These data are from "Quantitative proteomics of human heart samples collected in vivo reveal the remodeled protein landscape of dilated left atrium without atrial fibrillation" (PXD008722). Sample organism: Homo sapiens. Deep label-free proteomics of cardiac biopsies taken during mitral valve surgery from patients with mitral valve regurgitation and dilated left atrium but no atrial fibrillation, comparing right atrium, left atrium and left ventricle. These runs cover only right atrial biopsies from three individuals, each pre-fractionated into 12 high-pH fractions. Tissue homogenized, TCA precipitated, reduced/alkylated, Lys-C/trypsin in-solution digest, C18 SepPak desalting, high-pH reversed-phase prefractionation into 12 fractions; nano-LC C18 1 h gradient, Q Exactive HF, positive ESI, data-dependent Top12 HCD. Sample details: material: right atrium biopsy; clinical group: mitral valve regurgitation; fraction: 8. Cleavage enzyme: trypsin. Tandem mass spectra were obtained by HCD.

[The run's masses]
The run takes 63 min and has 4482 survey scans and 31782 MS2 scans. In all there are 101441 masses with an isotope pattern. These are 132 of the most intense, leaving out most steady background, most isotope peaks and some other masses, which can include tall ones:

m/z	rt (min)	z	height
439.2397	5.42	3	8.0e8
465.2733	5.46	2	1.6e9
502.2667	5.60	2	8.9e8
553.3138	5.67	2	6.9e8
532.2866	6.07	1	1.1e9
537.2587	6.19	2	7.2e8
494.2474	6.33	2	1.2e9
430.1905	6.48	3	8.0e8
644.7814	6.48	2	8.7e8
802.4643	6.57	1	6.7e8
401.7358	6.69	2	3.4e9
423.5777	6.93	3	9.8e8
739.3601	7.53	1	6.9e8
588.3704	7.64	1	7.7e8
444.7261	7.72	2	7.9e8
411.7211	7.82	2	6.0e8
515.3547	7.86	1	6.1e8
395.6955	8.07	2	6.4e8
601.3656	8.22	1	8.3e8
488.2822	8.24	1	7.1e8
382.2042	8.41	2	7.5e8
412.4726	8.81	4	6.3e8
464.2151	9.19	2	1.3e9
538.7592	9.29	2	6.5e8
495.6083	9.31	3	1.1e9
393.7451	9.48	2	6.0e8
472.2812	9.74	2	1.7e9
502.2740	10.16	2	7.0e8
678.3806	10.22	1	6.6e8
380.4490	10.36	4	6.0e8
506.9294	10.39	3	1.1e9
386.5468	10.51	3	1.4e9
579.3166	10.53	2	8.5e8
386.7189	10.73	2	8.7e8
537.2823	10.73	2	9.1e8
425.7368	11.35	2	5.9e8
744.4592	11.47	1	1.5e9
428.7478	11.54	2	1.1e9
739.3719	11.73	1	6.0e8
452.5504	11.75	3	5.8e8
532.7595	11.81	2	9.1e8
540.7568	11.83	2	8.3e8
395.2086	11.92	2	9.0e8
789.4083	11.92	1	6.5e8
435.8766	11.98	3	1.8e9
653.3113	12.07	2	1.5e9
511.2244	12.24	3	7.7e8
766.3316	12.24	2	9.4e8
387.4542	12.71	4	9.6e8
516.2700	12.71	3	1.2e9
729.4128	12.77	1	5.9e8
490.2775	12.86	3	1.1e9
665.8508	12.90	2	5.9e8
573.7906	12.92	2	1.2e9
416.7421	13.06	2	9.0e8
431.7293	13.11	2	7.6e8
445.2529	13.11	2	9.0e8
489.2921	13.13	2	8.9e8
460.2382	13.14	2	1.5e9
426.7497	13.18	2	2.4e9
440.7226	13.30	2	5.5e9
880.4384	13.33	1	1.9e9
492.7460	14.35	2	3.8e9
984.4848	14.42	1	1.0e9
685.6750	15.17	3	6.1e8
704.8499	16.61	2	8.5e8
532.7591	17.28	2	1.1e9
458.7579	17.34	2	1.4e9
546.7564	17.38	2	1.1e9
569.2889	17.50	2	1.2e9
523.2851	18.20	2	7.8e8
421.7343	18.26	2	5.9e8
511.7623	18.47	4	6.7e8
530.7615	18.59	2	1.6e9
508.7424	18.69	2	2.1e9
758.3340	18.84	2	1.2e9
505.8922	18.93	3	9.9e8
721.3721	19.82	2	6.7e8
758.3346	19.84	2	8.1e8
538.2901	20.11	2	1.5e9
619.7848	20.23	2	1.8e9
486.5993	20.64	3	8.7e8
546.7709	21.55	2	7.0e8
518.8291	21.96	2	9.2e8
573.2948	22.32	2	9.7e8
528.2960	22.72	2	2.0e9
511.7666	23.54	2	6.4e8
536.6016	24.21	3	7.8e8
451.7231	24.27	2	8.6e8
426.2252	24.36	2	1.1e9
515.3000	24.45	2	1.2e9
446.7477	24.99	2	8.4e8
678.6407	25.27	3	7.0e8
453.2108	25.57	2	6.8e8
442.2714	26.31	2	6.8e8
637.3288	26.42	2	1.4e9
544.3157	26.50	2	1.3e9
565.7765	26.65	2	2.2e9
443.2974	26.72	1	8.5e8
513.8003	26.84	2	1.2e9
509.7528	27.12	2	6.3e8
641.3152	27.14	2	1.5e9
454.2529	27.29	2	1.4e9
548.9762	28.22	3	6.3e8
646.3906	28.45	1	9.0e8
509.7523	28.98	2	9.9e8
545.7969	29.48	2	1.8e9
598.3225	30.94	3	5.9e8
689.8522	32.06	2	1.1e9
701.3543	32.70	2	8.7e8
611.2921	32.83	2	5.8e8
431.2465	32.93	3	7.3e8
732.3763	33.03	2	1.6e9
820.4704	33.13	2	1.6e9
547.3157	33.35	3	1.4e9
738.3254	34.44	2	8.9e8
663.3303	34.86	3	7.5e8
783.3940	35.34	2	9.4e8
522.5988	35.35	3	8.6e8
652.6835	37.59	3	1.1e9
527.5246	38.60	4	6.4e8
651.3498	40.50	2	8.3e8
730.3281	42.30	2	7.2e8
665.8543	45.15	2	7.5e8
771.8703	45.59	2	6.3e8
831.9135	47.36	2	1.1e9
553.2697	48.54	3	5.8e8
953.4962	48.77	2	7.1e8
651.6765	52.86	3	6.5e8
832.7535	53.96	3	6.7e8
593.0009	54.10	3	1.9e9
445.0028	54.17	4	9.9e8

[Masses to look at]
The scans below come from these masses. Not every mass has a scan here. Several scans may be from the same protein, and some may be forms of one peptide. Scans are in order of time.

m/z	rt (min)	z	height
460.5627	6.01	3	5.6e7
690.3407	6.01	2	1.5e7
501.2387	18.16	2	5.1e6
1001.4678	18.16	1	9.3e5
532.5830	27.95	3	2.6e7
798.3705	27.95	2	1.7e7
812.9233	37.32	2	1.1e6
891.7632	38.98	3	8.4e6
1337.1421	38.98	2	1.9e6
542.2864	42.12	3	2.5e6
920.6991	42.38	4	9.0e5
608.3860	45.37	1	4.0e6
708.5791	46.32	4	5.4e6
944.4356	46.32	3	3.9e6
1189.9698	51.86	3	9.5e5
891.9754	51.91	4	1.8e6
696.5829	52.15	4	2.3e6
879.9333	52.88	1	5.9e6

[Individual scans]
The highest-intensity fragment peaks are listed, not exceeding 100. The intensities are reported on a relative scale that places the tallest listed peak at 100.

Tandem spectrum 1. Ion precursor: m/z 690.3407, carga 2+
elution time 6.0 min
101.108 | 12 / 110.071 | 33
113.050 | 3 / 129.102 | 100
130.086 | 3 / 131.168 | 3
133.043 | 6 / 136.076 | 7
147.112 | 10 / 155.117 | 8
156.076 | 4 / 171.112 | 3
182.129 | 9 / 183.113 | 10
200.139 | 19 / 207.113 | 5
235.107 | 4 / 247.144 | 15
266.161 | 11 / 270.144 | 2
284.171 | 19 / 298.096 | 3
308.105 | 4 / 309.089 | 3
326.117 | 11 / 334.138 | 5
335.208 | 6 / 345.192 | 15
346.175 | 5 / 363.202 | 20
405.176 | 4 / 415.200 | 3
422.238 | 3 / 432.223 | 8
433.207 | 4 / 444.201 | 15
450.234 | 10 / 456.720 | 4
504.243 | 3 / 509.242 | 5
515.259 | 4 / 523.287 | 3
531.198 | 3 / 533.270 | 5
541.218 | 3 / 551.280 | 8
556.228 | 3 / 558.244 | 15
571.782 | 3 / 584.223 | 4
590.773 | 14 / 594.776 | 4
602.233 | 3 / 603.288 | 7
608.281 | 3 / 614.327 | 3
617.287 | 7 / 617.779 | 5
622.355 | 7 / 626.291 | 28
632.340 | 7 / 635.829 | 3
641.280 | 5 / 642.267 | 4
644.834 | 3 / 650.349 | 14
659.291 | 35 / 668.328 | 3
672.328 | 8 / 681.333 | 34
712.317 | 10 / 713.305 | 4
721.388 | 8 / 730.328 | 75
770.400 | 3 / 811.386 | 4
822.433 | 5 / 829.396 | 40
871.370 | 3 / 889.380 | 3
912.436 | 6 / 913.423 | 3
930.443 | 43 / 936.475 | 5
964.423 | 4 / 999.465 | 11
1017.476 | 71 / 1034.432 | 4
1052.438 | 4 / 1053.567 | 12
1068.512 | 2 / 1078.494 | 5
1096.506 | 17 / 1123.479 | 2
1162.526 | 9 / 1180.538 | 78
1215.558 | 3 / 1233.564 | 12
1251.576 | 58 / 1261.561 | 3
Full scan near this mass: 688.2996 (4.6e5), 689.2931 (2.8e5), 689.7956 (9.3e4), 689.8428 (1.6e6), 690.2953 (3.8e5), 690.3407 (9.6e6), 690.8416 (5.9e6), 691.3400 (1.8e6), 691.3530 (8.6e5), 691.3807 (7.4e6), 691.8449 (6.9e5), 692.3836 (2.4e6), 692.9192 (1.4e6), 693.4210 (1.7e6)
Putative IDs:
  KAYSTVATNC[+57.0215]HK (0.99)
Protein: Titin (TTN, Q8WZ42)
Explained peaks: 147.112 is y1, 284.171 is y2, 444.201 is y3, 558.244 is y4, 659.291 is y5, 730.328 is y6, 829.396 is y7, 415.200 is y7++, 930.443 is y8, 1017.476 is y9, 509.242 is y9++, 1180.538 is y10, 590.773 is y10++, 1251.576 is y11, 626.291 is y11++, 200.139 is b2, 363.202 is b3, 450.234 is b4, 551.280 is b5, 650.349 is b6, 721.388 is b7, 822.433 is b8, 936.475 is b9, 1096.506 is b10, 1233.564 is b11, 617.287 is b11++, 129.102 is y1-H2O, 130.086 is y1-NH3, 266.161 is y2-H2O, 541.218 is y4-NH3, 641.280 is y5-H2O, 642.267 is y5-NH3, 712.317 is y6-H2O, 713.305 is y6-NH3, 811.386 is y7-H2O, 912.436 is y8-H2O, 913.423 is y8-NH3, 456.720 is y8-H2O++, 999.465 is y9-H2O, 1162.526 is y10-H2O, 617.779 is y11-NH3++, 182.129 is b2-H2O, 183.113 is b2-NH3, 345.192 is b3-H2O, 346.175 is b3-NH3, 432.223 is b4-H2O, 433.207 is b4-NH3, 533.270 is b5-H2O, 632.340 is b6-H2O, 1078.494 is b10-H2O, 1215.558 is b11-H2O, 608.281 is b11-H2O++, 101.108 is a1, 335.208 is a3, 422.238 is a4, 523.287 is a5, 622.355 is a6, 1068.512 is a10, 681.333 is precursor-H2O++, 171.112 is int(VA), 207.113 is int(AY-CO), 235.107 is int(AY), 298.096 is int(C[+57.0215]H), 110.071 is imm H, 133.043 is imm C(cam), 136.076 is imm Y

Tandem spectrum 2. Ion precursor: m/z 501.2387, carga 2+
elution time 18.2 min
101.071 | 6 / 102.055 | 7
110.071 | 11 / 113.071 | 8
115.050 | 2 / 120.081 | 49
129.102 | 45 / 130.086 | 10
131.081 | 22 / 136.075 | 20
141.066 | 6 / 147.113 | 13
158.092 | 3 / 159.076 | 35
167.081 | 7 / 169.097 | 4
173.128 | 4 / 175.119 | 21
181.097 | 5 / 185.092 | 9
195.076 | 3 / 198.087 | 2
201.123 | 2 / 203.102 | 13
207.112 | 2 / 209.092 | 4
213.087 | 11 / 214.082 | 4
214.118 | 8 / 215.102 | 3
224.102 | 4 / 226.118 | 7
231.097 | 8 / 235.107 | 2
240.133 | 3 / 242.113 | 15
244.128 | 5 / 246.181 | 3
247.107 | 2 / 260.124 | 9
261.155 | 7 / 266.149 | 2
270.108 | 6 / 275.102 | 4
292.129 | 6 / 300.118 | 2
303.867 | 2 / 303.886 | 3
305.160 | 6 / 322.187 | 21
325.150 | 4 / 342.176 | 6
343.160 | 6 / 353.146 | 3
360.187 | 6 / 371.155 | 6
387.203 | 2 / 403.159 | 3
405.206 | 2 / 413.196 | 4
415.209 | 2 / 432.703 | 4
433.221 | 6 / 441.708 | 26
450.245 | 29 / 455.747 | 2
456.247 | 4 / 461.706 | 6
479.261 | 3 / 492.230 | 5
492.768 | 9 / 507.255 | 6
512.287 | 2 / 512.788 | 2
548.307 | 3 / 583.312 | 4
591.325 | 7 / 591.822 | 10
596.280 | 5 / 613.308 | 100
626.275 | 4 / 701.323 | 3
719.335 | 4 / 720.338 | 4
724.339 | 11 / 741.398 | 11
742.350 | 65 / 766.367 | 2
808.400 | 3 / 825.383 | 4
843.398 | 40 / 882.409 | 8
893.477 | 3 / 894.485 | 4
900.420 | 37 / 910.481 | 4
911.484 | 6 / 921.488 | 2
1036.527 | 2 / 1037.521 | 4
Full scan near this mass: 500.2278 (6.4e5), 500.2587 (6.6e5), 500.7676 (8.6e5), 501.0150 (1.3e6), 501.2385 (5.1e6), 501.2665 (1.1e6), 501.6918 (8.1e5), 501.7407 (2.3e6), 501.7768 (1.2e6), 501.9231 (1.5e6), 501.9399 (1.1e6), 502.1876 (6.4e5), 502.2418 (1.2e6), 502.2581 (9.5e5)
Putative IDs:
  TGTEYQFR (0.99)
Protein: Titin (TTN, Q8WZ42)
Explained peaks: 175.119 is y1, 322.187 is y2, 450.245 is y3, 613.308 is y4, 742.350 is y5, 843.398 is y6, 900.420 is y7, 159.076 is b2, 260.124 is b3, 158.092 is y1-NH3, 305.160 is y2-NH3, 433.221 is y3-NH3, 596.280 is y4-NH3, 724.339 is y5-H2O, 825.383 is y6-H2O, 413.196 is y6-H2O++, 882.409 is y7-H2O, 441.708 is y7-H2O++, 141.066 is b2-H2O, 242.113 is b3-H2O, 371.155 is b4-H2O, 131.081 is a2, 492.230 is precursor-H2O++, 203.102 is int(TE-CO), 213.087 is int(TE-H2O), 231.097 is int(TE), 292.129 is int(YQ), 101.071 is imm Q, 102.055 is imm E, 120.081 is imm F, 136.075 is imm Y

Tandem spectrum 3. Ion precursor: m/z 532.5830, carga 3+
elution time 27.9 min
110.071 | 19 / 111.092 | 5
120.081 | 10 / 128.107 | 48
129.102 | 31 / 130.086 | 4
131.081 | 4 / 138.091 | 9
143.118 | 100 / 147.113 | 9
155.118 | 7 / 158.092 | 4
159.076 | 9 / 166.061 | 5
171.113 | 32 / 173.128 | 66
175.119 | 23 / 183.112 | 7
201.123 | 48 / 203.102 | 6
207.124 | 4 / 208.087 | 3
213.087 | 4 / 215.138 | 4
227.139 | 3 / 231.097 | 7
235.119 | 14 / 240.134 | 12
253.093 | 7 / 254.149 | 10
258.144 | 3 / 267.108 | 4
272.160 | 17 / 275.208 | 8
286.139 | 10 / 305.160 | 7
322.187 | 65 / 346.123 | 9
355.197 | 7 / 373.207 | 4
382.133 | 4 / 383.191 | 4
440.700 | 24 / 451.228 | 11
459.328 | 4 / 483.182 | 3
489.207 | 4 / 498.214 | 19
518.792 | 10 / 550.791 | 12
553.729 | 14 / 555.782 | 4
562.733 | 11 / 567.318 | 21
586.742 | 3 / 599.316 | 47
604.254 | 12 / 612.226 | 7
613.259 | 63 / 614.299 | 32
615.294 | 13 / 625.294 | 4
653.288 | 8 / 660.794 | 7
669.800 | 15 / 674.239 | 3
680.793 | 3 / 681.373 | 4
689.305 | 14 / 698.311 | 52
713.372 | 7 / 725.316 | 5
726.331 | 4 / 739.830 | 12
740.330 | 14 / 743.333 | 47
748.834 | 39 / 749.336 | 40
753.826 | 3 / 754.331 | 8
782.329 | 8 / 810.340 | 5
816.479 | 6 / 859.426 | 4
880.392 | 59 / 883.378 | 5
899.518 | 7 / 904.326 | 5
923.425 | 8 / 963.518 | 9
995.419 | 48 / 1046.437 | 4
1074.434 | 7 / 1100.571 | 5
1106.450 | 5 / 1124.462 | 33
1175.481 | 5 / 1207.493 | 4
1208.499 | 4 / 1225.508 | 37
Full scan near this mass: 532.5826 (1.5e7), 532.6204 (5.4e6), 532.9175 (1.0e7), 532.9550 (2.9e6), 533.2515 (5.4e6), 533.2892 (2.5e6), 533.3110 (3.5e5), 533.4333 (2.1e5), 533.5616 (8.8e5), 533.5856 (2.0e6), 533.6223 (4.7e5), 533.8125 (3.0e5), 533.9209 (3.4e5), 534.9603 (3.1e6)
Putative IDs:
  VTGLTEDHEYEFR (0.99)
Protein: Titin (TTN, Q8WZ42)
Explained peaks: 175.119 is y1, 322.187 is y2, 451.228 is y3, 743.333 is y5, 880.392 is y6, 440.700 is y6++, 995.419 is y7, 498.214 is y7++, 1124.462 is y8, 562.733 is y8++, 1225.508 is y9, 613.259 is y9++, 669.800 is y10++, 698.311 is y11++, 748.834 is y12++, 201.123 is b2, 258.144 is b3, 158.092 is y1-NH3, 305.160 is y2-NH3, 725.316 is y5-H2O, 489.207 is y7-H2O++, 1106.450 is y8-H2O, 553.729 is y8-H2O++, 1207.493 is y9-H2O, 604.254 is y9-H2O++, 660.794 is y10-H2O++, 689.305 is y11-H2O++, 739.830 is y12-H2O++, 183.112 is b2-H2O, 240.134 is b3-H2O, 173.128 is a2, 131.081 is int(TG-CO), 143.118 is int(GL-CO), 159.076 is int(TG), 171.113 is int(GL), 203.102 is int(TE-CO), 213.087 is int(TE-H2O), 215.138 is int(LT), 231.097 is int(TE), 253.093 is int(DH), 254.149 is int(TGL-H2O), 267.108 is int(HE), 272.160 is int(TGL), 346.123 is int(TED), 373.207 is int(TGLT), 382.133 is int(EDH), 483.182 is int(TEDH), 110.071 is imm H, 120.081 is imm F, 740.330 is y12-H2O++ 13C, 749.336 is y12++ 13C, 1208.499 is y9-H2O 13C

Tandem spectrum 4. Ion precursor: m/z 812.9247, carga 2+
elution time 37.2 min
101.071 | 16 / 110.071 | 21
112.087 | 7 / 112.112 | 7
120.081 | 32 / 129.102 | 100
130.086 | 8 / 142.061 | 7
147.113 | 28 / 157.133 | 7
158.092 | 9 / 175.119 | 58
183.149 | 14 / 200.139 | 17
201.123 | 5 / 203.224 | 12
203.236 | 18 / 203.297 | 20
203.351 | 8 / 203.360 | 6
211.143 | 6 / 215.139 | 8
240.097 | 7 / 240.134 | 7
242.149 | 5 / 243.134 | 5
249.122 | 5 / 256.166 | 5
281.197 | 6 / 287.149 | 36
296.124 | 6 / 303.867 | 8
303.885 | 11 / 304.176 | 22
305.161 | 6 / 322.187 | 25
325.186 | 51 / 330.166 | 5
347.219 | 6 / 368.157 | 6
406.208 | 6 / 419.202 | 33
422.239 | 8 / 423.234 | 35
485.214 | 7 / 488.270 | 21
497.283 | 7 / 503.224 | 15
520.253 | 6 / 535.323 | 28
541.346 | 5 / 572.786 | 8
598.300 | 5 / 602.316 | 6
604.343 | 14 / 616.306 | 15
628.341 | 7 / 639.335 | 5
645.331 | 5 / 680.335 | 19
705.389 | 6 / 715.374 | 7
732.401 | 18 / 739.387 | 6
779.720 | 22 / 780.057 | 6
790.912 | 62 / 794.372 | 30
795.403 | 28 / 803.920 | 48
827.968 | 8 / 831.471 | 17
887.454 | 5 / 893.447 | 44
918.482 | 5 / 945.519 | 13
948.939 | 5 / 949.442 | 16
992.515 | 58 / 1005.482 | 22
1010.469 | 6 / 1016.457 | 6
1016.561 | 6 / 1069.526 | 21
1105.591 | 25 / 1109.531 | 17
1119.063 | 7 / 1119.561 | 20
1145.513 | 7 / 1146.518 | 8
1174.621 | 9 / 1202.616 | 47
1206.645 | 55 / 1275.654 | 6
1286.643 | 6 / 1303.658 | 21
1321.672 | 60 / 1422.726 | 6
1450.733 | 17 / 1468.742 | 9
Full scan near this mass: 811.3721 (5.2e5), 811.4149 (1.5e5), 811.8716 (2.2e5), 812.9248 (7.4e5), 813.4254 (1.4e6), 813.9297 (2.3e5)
Putative IDs:
  FRDTIVVNAGETFR (0.99)
Protein: Titin (TTN, Q8WZ42)
Explained peaks: 175.119 is y1, 322.187 is y2, 423.234 is y3, 680.335 is y6, 794.372 is y7, 893.447 is y8, 992.515 is y9, 1105.591 is y10, 1206.645 is y11, 1321.672 is y12, 739.387 is y13++, 304.176 is b2, 419.202 is b3, 520.253 is b4, 732.401 is b6, 831.471 is b7, 945.519 is b8, 1016.561 is b9, 1202.616 is b11, 1303.658 is b12, 1450.733 is b13, 158.092 is y1-NH3, 305.161 is y2-NH3, 406.208 is y3-NH3, 287.149 is b2-NH3, 503.224 is b4-NH3, 616.306 is b5-NH3, 715.374 is b6-NH3, 1286.643 is b12-NH3, 1174.621 is a11, 1422.726 is a13, 803.920 is precursor-H2O++, 215.139 is int(TI), 249.122 is int(TF), 330.166 is int(DTI), 112.087 is imm R-NH3, 120.081 is imm F

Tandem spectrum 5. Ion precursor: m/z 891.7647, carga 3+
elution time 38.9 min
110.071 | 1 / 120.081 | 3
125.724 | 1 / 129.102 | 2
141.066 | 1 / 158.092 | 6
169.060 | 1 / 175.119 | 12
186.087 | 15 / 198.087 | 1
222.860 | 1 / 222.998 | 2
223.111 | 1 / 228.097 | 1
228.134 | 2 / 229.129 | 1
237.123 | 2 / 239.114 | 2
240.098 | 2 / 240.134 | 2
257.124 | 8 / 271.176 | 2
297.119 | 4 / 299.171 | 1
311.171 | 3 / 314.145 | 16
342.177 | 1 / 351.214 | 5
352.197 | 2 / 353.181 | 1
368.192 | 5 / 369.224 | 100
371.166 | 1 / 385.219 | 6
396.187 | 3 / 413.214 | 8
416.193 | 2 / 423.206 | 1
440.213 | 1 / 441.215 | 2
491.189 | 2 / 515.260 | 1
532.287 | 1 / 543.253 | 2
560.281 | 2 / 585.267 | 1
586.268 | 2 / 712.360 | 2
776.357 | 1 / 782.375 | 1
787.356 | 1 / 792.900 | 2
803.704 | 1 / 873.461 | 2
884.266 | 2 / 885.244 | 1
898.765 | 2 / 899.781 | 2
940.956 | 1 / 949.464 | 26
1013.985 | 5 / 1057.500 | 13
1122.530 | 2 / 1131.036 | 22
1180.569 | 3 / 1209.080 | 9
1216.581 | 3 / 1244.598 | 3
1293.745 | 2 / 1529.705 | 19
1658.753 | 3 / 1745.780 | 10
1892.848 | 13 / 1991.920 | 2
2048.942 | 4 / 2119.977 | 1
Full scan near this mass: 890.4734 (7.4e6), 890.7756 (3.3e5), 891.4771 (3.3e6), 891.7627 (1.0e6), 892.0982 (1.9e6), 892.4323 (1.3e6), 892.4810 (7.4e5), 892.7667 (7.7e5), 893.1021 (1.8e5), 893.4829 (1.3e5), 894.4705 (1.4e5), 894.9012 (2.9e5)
Putative IDs:
  NAAGVFSEPSESTGAITARDEVDPPR (0.90)
Protein: Titin (TTN, Q8WZ42)
Explained peaks: 175.119 is y1, 369.224 is y3, 712.360 is y6, 792.900 is y15++, 949.464 is y18++, 1013.985 is y19++, 1057.500 is y20++, 1131.036 is y21++, 1180.569 is y22++, 1209.080 is y23++, 1244.598 is y24++, 186.087 is b2, 257.124 is b3, 314.145 is b4, 413.214 is b5, 560.281 is b6, 776.357 is b8, 351.214 is y3-H2O, 352.197 is y3-NH3, 940.956 is y18-NH3++, 1122.530 is y21-NH3++, 169.060 is b2-NH3, 239.114 is b3-H2O, 240.098 is b3-NH3, 297.119 is b4-NH3, 396.187 is b5-NH3, 543.253 is b6-NH3, 158.092 is a2, 229.129 is a3, 385.219 is a5, 532.287 is a6, 228.134 is int(AGV), 299.171 is int(AAGV), 120.081 is imm F

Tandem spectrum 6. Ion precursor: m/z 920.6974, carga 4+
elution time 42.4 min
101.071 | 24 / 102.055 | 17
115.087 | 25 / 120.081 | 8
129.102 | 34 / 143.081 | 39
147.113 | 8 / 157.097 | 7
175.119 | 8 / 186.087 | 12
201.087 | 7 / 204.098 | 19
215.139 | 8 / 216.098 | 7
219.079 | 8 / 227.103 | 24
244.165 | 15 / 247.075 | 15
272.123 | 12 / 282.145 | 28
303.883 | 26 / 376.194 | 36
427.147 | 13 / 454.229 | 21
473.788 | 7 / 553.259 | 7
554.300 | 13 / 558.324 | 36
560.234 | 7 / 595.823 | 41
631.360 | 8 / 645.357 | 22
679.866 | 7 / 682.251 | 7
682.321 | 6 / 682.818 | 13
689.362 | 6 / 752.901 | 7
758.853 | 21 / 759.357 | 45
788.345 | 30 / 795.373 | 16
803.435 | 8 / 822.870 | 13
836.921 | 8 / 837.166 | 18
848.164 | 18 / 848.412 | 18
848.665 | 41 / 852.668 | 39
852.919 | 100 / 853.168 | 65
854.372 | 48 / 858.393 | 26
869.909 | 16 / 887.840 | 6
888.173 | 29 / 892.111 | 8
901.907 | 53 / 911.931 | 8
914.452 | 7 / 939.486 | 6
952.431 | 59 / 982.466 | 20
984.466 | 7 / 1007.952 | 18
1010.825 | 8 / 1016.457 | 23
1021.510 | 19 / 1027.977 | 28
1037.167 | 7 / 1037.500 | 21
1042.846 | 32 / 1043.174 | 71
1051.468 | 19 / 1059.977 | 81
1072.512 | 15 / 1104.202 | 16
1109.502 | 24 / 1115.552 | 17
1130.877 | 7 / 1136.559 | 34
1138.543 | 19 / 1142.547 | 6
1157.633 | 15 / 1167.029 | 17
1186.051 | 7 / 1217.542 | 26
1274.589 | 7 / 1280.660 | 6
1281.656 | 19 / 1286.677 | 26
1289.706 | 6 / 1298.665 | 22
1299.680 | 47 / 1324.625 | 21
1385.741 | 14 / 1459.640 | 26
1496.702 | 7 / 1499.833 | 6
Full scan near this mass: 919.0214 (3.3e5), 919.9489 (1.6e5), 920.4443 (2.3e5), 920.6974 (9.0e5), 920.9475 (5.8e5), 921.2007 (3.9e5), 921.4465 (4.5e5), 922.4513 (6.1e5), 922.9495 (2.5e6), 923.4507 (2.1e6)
Putative IDs:
  AAEPPSPPGKVTLTDVSQTSASLM[+15.9949]WEKPEHDGGSR isolated at M+1 (0.85)
  AAEPPSPPGKVTLTDVSQTSASLMW[+15.9949]EKPEHDGGSR isolated at M+1 (0.15)
Too few site-determining ions to place the modification firmly.
Protein: Titin (TTN, Q8WZ42)
Explained peaks for the leading candidate: 175.119 is y1, 376.194 is y4, 854.372 is y8, 982.466 is y9, 822.870 is y14++, 858.393 is y15++, 901.907 is y16++, 952.431 is y17++, 1016.457 is y18++, 1059.977 is y19++, 1109.502 is y20++, 1167.029 is y21++, 1217.542 is y22++, 1324.625 is y24++, 1042.846 is y29+++, 1104.202 is y31+++, 1136.559 is y32+++, 852.668 is y32++++, 143.081 is b2, 272.123 is b3, 553.259 is b6, 869.909 is y16-CH4SO++, 984.466 is y18-CH4SO++, 1007.952 is y18-NH3++, 1027.977 is y19-CH4SO++, 1051.468 is y19-NH3++, 1115.552 is b12-NH3, 115.087 is a2, 282.145 is int(PPS), 101.071 is imm Q, 102.055 is imm E, 852.919 is y32++++ 13C, 853.168 is y32++++ 13C2, 1043.174 is y29+++ 13C

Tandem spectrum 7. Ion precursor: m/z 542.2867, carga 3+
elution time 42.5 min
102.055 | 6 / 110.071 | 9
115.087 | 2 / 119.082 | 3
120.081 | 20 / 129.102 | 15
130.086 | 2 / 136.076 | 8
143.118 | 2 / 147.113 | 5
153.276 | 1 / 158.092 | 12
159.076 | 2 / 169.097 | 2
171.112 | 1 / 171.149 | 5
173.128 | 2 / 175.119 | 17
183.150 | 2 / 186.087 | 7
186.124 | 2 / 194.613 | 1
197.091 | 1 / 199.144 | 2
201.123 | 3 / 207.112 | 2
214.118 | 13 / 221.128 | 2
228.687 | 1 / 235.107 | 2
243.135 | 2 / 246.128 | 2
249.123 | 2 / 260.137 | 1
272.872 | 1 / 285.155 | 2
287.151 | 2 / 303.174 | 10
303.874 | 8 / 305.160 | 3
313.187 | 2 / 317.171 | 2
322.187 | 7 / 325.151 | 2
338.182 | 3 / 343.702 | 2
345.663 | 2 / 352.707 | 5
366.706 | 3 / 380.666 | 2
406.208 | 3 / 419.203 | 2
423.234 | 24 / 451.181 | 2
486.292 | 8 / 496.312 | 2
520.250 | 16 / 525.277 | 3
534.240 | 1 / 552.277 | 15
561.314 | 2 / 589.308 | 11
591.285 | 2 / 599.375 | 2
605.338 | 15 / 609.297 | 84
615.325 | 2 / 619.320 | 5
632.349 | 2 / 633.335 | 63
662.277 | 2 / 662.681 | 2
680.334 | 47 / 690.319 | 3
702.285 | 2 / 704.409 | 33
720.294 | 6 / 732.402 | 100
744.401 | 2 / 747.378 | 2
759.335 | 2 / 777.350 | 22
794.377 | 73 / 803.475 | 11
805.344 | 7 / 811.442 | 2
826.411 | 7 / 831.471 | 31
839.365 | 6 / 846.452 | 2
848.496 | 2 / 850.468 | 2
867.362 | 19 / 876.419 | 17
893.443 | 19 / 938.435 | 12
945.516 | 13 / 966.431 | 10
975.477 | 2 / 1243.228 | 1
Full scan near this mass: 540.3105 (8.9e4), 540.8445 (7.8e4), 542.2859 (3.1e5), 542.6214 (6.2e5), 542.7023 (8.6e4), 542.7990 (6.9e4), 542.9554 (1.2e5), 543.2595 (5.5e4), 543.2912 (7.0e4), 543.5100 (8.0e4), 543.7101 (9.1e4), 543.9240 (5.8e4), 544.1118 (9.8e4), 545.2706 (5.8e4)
Same neutral mass as scan 4, in a different charge state, but 5 min later. Shared peaks include that scan's b7, b8, y1, y2, y3, y6, y7 and y8.
Putative IDs:
  FRDTIVVNAGETFR (0.99)
Protein: Titin (TTN, Q8WZ42)
Explained peaks: 175.119 is y1, 322.187 is y2, 423.234 is y3, 552.277 is y4, 609.297 is y5, 680.334 is y6, 794.377 is y7, 893.443 is y8, 419.203 is b3, 520.250 is b4, 633.335 is b5, 317.171 is b5++, 732.402 is b6, 366.706 is b6++, 831.471 is b7, 945.516 is b8, 158.092 is y1-NH3, 305.160 is y2-NH3, 406.208 is y3-NH3, 591.285 is y5-H2O, 777.350 is y7-NH3, 876.419 is y8-NH3, 287.151 is b2-NH3, 615.325 is b5-H2O, 605.338 is a5, 704.409 is a6, 803.475 is a7, 171.149 is int(VV-CO), 186.087 is int(NA), 186.124 is int(VN-CO), 199.144 is int(VV), 214.118 is int(VN), 221.128 is int(TF-CO), 249.123 is int(TF), 285.155 is int(VNA), 313.187 is int(VVN), 102.055 is imm E, 120.081 is imm F

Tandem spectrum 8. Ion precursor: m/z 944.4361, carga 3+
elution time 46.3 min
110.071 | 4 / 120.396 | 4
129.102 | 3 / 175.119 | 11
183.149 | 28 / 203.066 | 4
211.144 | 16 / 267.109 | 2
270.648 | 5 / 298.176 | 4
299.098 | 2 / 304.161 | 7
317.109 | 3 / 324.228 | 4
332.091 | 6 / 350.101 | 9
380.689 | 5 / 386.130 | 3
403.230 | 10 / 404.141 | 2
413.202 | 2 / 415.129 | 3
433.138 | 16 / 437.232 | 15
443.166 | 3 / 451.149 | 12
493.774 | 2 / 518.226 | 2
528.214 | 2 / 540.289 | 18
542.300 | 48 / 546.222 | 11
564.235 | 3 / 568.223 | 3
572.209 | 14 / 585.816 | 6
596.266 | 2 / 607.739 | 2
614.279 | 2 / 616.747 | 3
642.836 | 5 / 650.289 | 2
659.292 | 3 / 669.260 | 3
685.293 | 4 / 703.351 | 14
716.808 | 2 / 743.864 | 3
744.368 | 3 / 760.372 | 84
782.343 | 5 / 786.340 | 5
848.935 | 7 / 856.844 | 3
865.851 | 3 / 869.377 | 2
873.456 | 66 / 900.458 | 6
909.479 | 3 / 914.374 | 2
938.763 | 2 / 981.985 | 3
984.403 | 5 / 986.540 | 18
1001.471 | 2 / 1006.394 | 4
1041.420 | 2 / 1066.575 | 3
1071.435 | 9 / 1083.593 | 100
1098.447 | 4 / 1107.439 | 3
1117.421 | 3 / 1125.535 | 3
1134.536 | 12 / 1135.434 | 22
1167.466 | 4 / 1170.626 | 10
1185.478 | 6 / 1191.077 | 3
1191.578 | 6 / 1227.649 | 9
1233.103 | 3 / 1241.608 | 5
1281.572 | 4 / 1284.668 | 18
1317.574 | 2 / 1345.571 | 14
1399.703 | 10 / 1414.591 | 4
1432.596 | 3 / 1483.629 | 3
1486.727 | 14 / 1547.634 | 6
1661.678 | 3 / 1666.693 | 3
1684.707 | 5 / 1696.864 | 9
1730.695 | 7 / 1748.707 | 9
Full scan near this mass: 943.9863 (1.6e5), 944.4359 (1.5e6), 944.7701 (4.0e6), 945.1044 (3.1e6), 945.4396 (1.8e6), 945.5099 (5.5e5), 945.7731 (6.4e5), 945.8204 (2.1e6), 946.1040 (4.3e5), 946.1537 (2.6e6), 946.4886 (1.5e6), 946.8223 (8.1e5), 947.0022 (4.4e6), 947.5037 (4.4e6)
Putative IDs:
  DSM[+15.9949]TISW[+31.9898]HEPLSDGGSPILGYHVER (0.90)
Protein: Titin (TTN, Q8WZ42)
Explained peaks: 175.119 is y1, 304.161 is y2, 403.230 is y3, 540.289 is y4, 270.648 is y4++, 703.351 is y5, 760.372 is y6, 380.689 is y6++, 873.456 is y7, 437.232 is y7++, 986.540 is y8, 493.774 is y8++, 1083.593 is y9, 542.300 is y9++, 1170.626 is y10, 585.816 is y10++, 1227.649 is y11, 1284.668 is y12, 642.836 is y12++, 1399.703 is y13, 1486.727 is y14, 743.864 is y14++, 1696.864 is y16, 848.935 is y16++, 981.985 is y18++, 1134.536 is y20++, 1191.077 is y21++, 1241.608 is y22++, 203.066 is b2, 350.101 is b3, 451.149 is b4, 564.235 is b5, 1006.394 is b8, 1135.434 is b9, 568.223 is b9++, 616.747 is b10++, 1345.571 is b11, 1432.596 is b12, 716.808 is b12++, 1547.634 is b13, 1661.678 is b15, 1748.707 is b16, 1066.575 is y9-NH3, 1125.535 is y20-H2O++, 332.091 is b3-H2O, 433.138 is b4-H2O, 546.222 is b5-H2O, 1071.435 is b9-CH4SO, 1117.421 is b9-H2O, 607.739 is b10-H2O++, 1281.572 is b11-CH4SO, 1414.591 is b12-H2O, 1483.629 is b13-CH4SO, 1684.707 is b16-CH4SO, 1730.695 is b16-H2O, 865.851 is b16-H2O++, 914.374 is b17-H2O++, 1107.439 is a9, 1317.574 is a11, 938.763 is precursor-NH3+++, 183.149 is int(PL-CO), 211.144 is int(PL), 267.109 is int(HE), 298.176 is int(PLS), 317.109 is int(SDGG), 324.228 is int(PIL), 413.202 is int(PLSD), 443.166 is int(SW[+31.9898]H), 572.209 is int(SW[+31.9898]HE), 110.071 is imm H, 744.368 is y14++ 13C, 1191.578 is y21++ 13C

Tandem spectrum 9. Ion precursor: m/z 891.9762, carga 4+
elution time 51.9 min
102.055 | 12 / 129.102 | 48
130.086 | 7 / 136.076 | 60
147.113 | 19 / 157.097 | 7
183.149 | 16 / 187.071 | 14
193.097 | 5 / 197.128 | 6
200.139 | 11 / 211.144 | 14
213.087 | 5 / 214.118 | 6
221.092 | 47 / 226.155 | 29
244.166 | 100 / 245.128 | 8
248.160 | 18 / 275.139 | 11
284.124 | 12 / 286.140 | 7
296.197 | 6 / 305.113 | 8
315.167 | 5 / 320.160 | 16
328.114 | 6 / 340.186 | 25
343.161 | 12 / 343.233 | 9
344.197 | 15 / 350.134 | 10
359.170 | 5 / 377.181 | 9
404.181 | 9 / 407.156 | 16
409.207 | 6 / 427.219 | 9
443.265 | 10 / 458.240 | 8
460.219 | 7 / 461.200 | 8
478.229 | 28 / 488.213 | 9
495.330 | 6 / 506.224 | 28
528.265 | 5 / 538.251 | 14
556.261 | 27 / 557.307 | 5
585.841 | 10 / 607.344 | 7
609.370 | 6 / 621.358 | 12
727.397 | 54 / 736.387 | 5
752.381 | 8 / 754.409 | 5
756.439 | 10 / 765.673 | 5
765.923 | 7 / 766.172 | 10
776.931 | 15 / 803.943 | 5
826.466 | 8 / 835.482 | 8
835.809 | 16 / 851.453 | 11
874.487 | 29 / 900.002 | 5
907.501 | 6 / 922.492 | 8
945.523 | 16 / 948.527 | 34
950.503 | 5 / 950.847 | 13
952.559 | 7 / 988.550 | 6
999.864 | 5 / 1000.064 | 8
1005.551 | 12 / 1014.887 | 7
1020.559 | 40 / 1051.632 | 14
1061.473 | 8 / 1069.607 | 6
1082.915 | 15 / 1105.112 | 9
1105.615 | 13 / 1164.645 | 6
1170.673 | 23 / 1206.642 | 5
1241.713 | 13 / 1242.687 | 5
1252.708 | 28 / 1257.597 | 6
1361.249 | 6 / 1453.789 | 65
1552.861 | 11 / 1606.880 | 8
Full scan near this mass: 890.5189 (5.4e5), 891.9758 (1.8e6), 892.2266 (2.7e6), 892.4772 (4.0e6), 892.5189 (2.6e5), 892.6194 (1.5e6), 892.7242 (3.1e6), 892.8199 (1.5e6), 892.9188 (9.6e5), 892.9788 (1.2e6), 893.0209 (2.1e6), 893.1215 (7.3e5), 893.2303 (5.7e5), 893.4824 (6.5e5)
Putative IDs:
  YGVGEPLESEPVVAKNPFVVPDAPKAPEVTTVTK (0.99)
Protein: Titin (TTN, Q8WZ42)
Explained peaks: 147.113 is y1, 248.160 is y2, 874.487 is y8, 945.523 is y9, 1170.673 is y11, 585.841 is y11++, 1241.713 is y12, 621.358 is y12++, 1453.789 is y14, 727.397 is y14++, 1552.861 is y15, 776.931 is y15++, 826.466 is y16++, 900.002 is y17++, 948.527 is y18++, 1005.551 is y19++, 1105.112 is y21++, 1252.708 is y24++, 835.482 is y24+++, 907.501 is y26+++, 1020.559 is y29+++, 221.092 is b2, 320.160 is b3, 377.181 is b4, 506.224 is b5, 1061.473 is b10, 1257.597 is b12, 129.102 is y1-H2O, 130.086 is y1-NH3, 359.170 is b4-H2O, 488.213 is b5-H2O, 193.097 is a2, 478.229 is a5, 157.097 is int(GV), 183.149 is int(PL-CO), 187.071 is int(GE), 197.128 is int(PV), 200.139 is int(AK), 211.144 is int(PL), 213.087 is int(PD), 214.118 is int(GVG), 226.155 is int(PK), 245.128 is int(PF), 284.124 is int(GEP), 286.140 is int(VGE), 296.197 is int(PVV), 340.186 is int(EPL), 343.161 is int(GVGE), 344.197 is int(PFV), 427.219 is int(PLES), 443.265 is int(PFVV), 458.240 is int(NPFV), 495.330 is int(PVVAK), 528.265 is int(PEVTT), 556.261 is int(PLESE), 609.370 is int(PVVAKN), 102.055 is imm E, 136.076 is imm Y, 835.809 is y24+++ 13C, 1105.615 is y21++ 13C

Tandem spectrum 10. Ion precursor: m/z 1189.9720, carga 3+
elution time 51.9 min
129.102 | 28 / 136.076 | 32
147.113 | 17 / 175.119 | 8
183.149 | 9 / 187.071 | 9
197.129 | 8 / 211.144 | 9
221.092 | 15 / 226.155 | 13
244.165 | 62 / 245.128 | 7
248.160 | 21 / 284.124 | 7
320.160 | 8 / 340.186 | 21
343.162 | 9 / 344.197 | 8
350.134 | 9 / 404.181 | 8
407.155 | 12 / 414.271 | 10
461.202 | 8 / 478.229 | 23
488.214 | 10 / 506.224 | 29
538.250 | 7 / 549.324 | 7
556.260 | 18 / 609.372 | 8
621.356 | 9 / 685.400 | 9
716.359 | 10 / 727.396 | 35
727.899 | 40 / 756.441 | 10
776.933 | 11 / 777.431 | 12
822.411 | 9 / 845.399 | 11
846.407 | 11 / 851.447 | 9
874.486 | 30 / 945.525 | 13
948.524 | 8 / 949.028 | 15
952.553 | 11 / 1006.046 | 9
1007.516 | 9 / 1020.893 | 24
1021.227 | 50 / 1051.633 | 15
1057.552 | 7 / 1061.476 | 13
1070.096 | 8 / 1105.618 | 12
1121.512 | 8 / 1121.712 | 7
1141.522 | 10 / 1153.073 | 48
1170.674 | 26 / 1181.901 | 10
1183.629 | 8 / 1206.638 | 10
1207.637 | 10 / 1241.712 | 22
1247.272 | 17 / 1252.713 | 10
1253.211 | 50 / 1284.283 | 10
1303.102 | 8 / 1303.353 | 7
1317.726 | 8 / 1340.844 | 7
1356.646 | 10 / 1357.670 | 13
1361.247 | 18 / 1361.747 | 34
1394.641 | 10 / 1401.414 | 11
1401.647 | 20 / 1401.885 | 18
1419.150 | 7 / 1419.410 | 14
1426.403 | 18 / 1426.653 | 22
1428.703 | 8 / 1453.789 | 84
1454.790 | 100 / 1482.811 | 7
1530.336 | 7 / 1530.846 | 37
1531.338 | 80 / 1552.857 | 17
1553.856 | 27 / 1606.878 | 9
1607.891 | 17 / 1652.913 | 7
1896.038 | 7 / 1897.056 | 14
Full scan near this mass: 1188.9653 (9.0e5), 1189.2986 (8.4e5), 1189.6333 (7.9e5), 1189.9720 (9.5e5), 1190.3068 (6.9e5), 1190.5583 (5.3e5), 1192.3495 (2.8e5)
Putative IDs:
  YGVGEPLESEPVVAKN[+0.9840]PFVVPDAPKAPEVTTVTK isolated at M+2 (0.90)
Protein: Titin (TTN, Q8WZ42)
Explained peaks: 147.113 is y1, 248.160 is y2, 549.324 is y5, 777.431 is y7, 874.486 is y8, 945.525 is y9, 1170.674 is y11, 1241.712 is y12, 621.356 is y12++, 1453.789 is y14, 727.396 is y14++, 1552.857 is y15, 776.933 is y15++, 1896.038 is y18, 948.524 is y18++, 1006.046 is y19++, 1070.096 is y20++, 1105.618 is y21++, 1253.211 is y24++, 1317.726 is y25++, 1361.247 is y26++, 1530.846 is y29++, 221.092 is b2, 320.160 is b3, 506.224 is b5, 716.359 is b7, 845.399 is b8, 1061.476 is b10, 1356.646 is b13, 1007.516 is b19++, 129.102 is y1-H2O, 488.214 is b5-H2O, 478.229 is a5, 1183.629 is precursor-NH3+++, 284.124 is int(GEP), 340.186 is int(EPL), 343.162 is int(GVGE), 344.197 is int(PFV), 556.260 is int(PLESE), 136.076 is imm Y, 727.899 is y14++ 13C, 846.407 is b8 13C, 949.028 is y18++ 13C, 1361.747 is y26++ 13C, 1454.790 is y14 13C, 1531.338 is y29++ 13C, 1553.856 is y15 13C, 1897.056 is y18 13C

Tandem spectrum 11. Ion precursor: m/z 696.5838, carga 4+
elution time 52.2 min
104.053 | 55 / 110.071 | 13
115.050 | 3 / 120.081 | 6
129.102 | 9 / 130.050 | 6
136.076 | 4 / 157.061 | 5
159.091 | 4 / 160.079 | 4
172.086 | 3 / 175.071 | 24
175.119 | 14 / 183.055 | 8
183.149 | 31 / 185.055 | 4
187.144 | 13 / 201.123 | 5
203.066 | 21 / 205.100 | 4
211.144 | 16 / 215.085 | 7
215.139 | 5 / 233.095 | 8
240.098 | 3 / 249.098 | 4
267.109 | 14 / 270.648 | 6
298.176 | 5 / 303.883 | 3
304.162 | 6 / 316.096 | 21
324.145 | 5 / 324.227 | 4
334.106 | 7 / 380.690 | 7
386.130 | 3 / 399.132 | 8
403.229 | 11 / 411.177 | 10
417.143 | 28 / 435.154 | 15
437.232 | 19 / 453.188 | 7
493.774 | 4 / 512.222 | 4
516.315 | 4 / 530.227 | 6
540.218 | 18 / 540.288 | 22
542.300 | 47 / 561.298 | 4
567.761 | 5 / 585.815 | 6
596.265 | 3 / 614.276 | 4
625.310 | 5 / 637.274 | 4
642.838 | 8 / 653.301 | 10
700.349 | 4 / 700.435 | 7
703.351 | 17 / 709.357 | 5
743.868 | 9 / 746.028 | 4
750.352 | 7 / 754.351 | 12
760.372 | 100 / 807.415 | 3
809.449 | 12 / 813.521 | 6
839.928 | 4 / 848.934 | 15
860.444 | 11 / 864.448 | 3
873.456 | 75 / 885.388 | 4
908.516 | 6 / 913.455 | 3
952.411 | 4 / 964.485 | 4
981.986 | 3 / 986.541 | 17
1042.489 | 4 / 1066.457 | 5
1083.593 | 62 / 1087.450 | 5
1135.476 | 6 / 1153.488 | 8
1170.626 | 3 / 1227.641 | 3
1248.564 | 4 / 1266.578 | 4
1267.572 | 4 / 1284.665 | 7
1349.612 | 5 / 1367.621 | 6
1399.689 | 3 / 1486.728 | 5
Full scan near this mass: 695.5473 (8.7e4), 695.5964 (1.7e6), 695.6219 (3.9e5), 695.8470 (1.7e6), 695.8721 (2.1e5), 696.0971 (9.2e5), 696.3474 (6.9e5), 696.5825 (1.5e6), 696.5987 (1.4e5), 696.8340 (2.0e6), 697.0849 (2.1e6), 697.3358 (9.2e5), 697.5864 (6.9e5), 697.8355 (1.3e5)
Relative to scan 8, the neutral mass is about 47.98 Da lighter. The peaks in common include scan 8's y11, y12, y12++, y13, y14, y14++, y16++ and y18++. Shifted by that mass: that scan's b9 to 1087.450.
Putative IDs:
  DSMTISWHEPLSDGGSPILGYHVER (0.99)
Protein: Titin (TTN, Q8WZ42)
Explained peaks: 175.119 is y1, 304.162 is y2, 403.229 is y3, 540.288 is y4, 270.648 is y4++, 703.351 is y5, 760.372 is y6, 380.690 is y6++, 873.456 is y7, 437.232 is y7++, 986.541 is y8, 493.774 is y8++, 1083.593 is y9, 542.300 is y9++, 1170.626 is y10, 585.815 is y10++, 1227.641 is y11, 1284.665 is y12, 642.838 is y12++, 1399.689 is y13, 700.349 is y13++, 1486.728 is y14, 743.868 is y14++, 848.934 is y16++, 913.455 is y17++, 981.986 is y18++, 746.028 is y20+++, 203.066 is b2, 334.106 is b3, 435.154 is b4, 1087.450 is b9, 839.928 is y16-H2O++, 185.055 is b2-H2O, 316.096 is b3-H2O, 417.143 is b4-H2O, 530.227 is b5-H2O, 175.071 is a2, 115.050 is int(GG), 183.149 is int(PL-CO), 187.144 is int(TI-CO), 201.123 is int(IS), 205.100 is int(MT-CO), 211.144 is int(PL), 215.085 is int(MT-H2O), 215.139 is int(TI), 233.095 is int(MT), 249.098 is int(HE-H2O), 267.109 is int(HE), 298.176 is int(PLS), 324.145 is int(WH), 324.227 is int(PIL), 411.177 is int(SWH), 453.188 is int(WHE), 540.218 is int(SWHE), 104.053 is imm M, 110.071 is imm H, 136.076 is imm Y, 159.091 is imm W

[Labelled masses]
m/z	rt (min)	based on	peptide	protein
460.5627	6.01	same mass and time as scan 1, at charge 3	KAYSTVATNC[+57.0215]HK	TTN
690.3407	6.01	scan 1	KAYSTVATNC[+57.0215]HK	TTN
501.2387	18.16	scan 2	TGTEYQFR	TTN
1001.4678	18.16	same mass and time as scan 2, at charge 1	TGTEYQFR	TTN
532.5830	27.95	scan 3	VTGLTEDHEYEFR	TTN
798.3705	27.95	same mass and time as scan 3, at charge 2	VTGLTEDHEYEFR	TTN
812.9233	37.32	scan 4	FRDTIVVNAGETFR	TTN
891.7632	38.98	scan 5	NAAGVFSEPSESTGAITARDEVDPPR	TTN
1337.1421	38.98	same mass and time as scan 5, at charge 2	NAAGVFSEPSESTGAITARDEVDPPR	TTN
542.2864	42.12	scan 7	FRDTIVVNAGETFR	TTN
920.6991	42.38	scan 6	AAEPPSPPGKVTLTDVSQTSASLM[+15.9949]WEKPEHDGGSR isolated at M+1 (site uncertain)	TTN
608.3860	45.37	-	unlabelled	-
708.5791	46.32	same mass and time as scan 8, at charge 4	DSM[+15.9949]TISW[+31.9898]HEPLSDGGSPILGYHVER	TTN
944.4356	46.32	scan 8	DSM[+15.9949]TISW[+31.9898]HEPLSDGGSPILGYHVER	TTN
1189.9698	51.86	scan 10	YGVGEPLESEPVVAKN[+0.9840]PFVVPDAPKAPEVTTVTK isolated at M+2	TTN
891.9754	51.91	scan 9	YGVGEPLESEPVVAKNPFVVPDAPKAPEVTTVTK	TTN
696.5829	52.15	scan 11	DSMTISWHEPLSDGGSPILGYHVER	TTN
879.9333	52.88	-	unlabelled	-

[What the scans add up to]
- Scans 1, 2, 3, 4, 5, 6, 7, 8, 9, 10 and 11: 8 peptides of Titin (TTN, Q8WZ42). These scans cover residues 22200-22224, 22923-22934, 23444-23469, 23644-23677, 24316-24323, 24558-24571, 24807-24819 and 25136-25170 of its 34350 residues.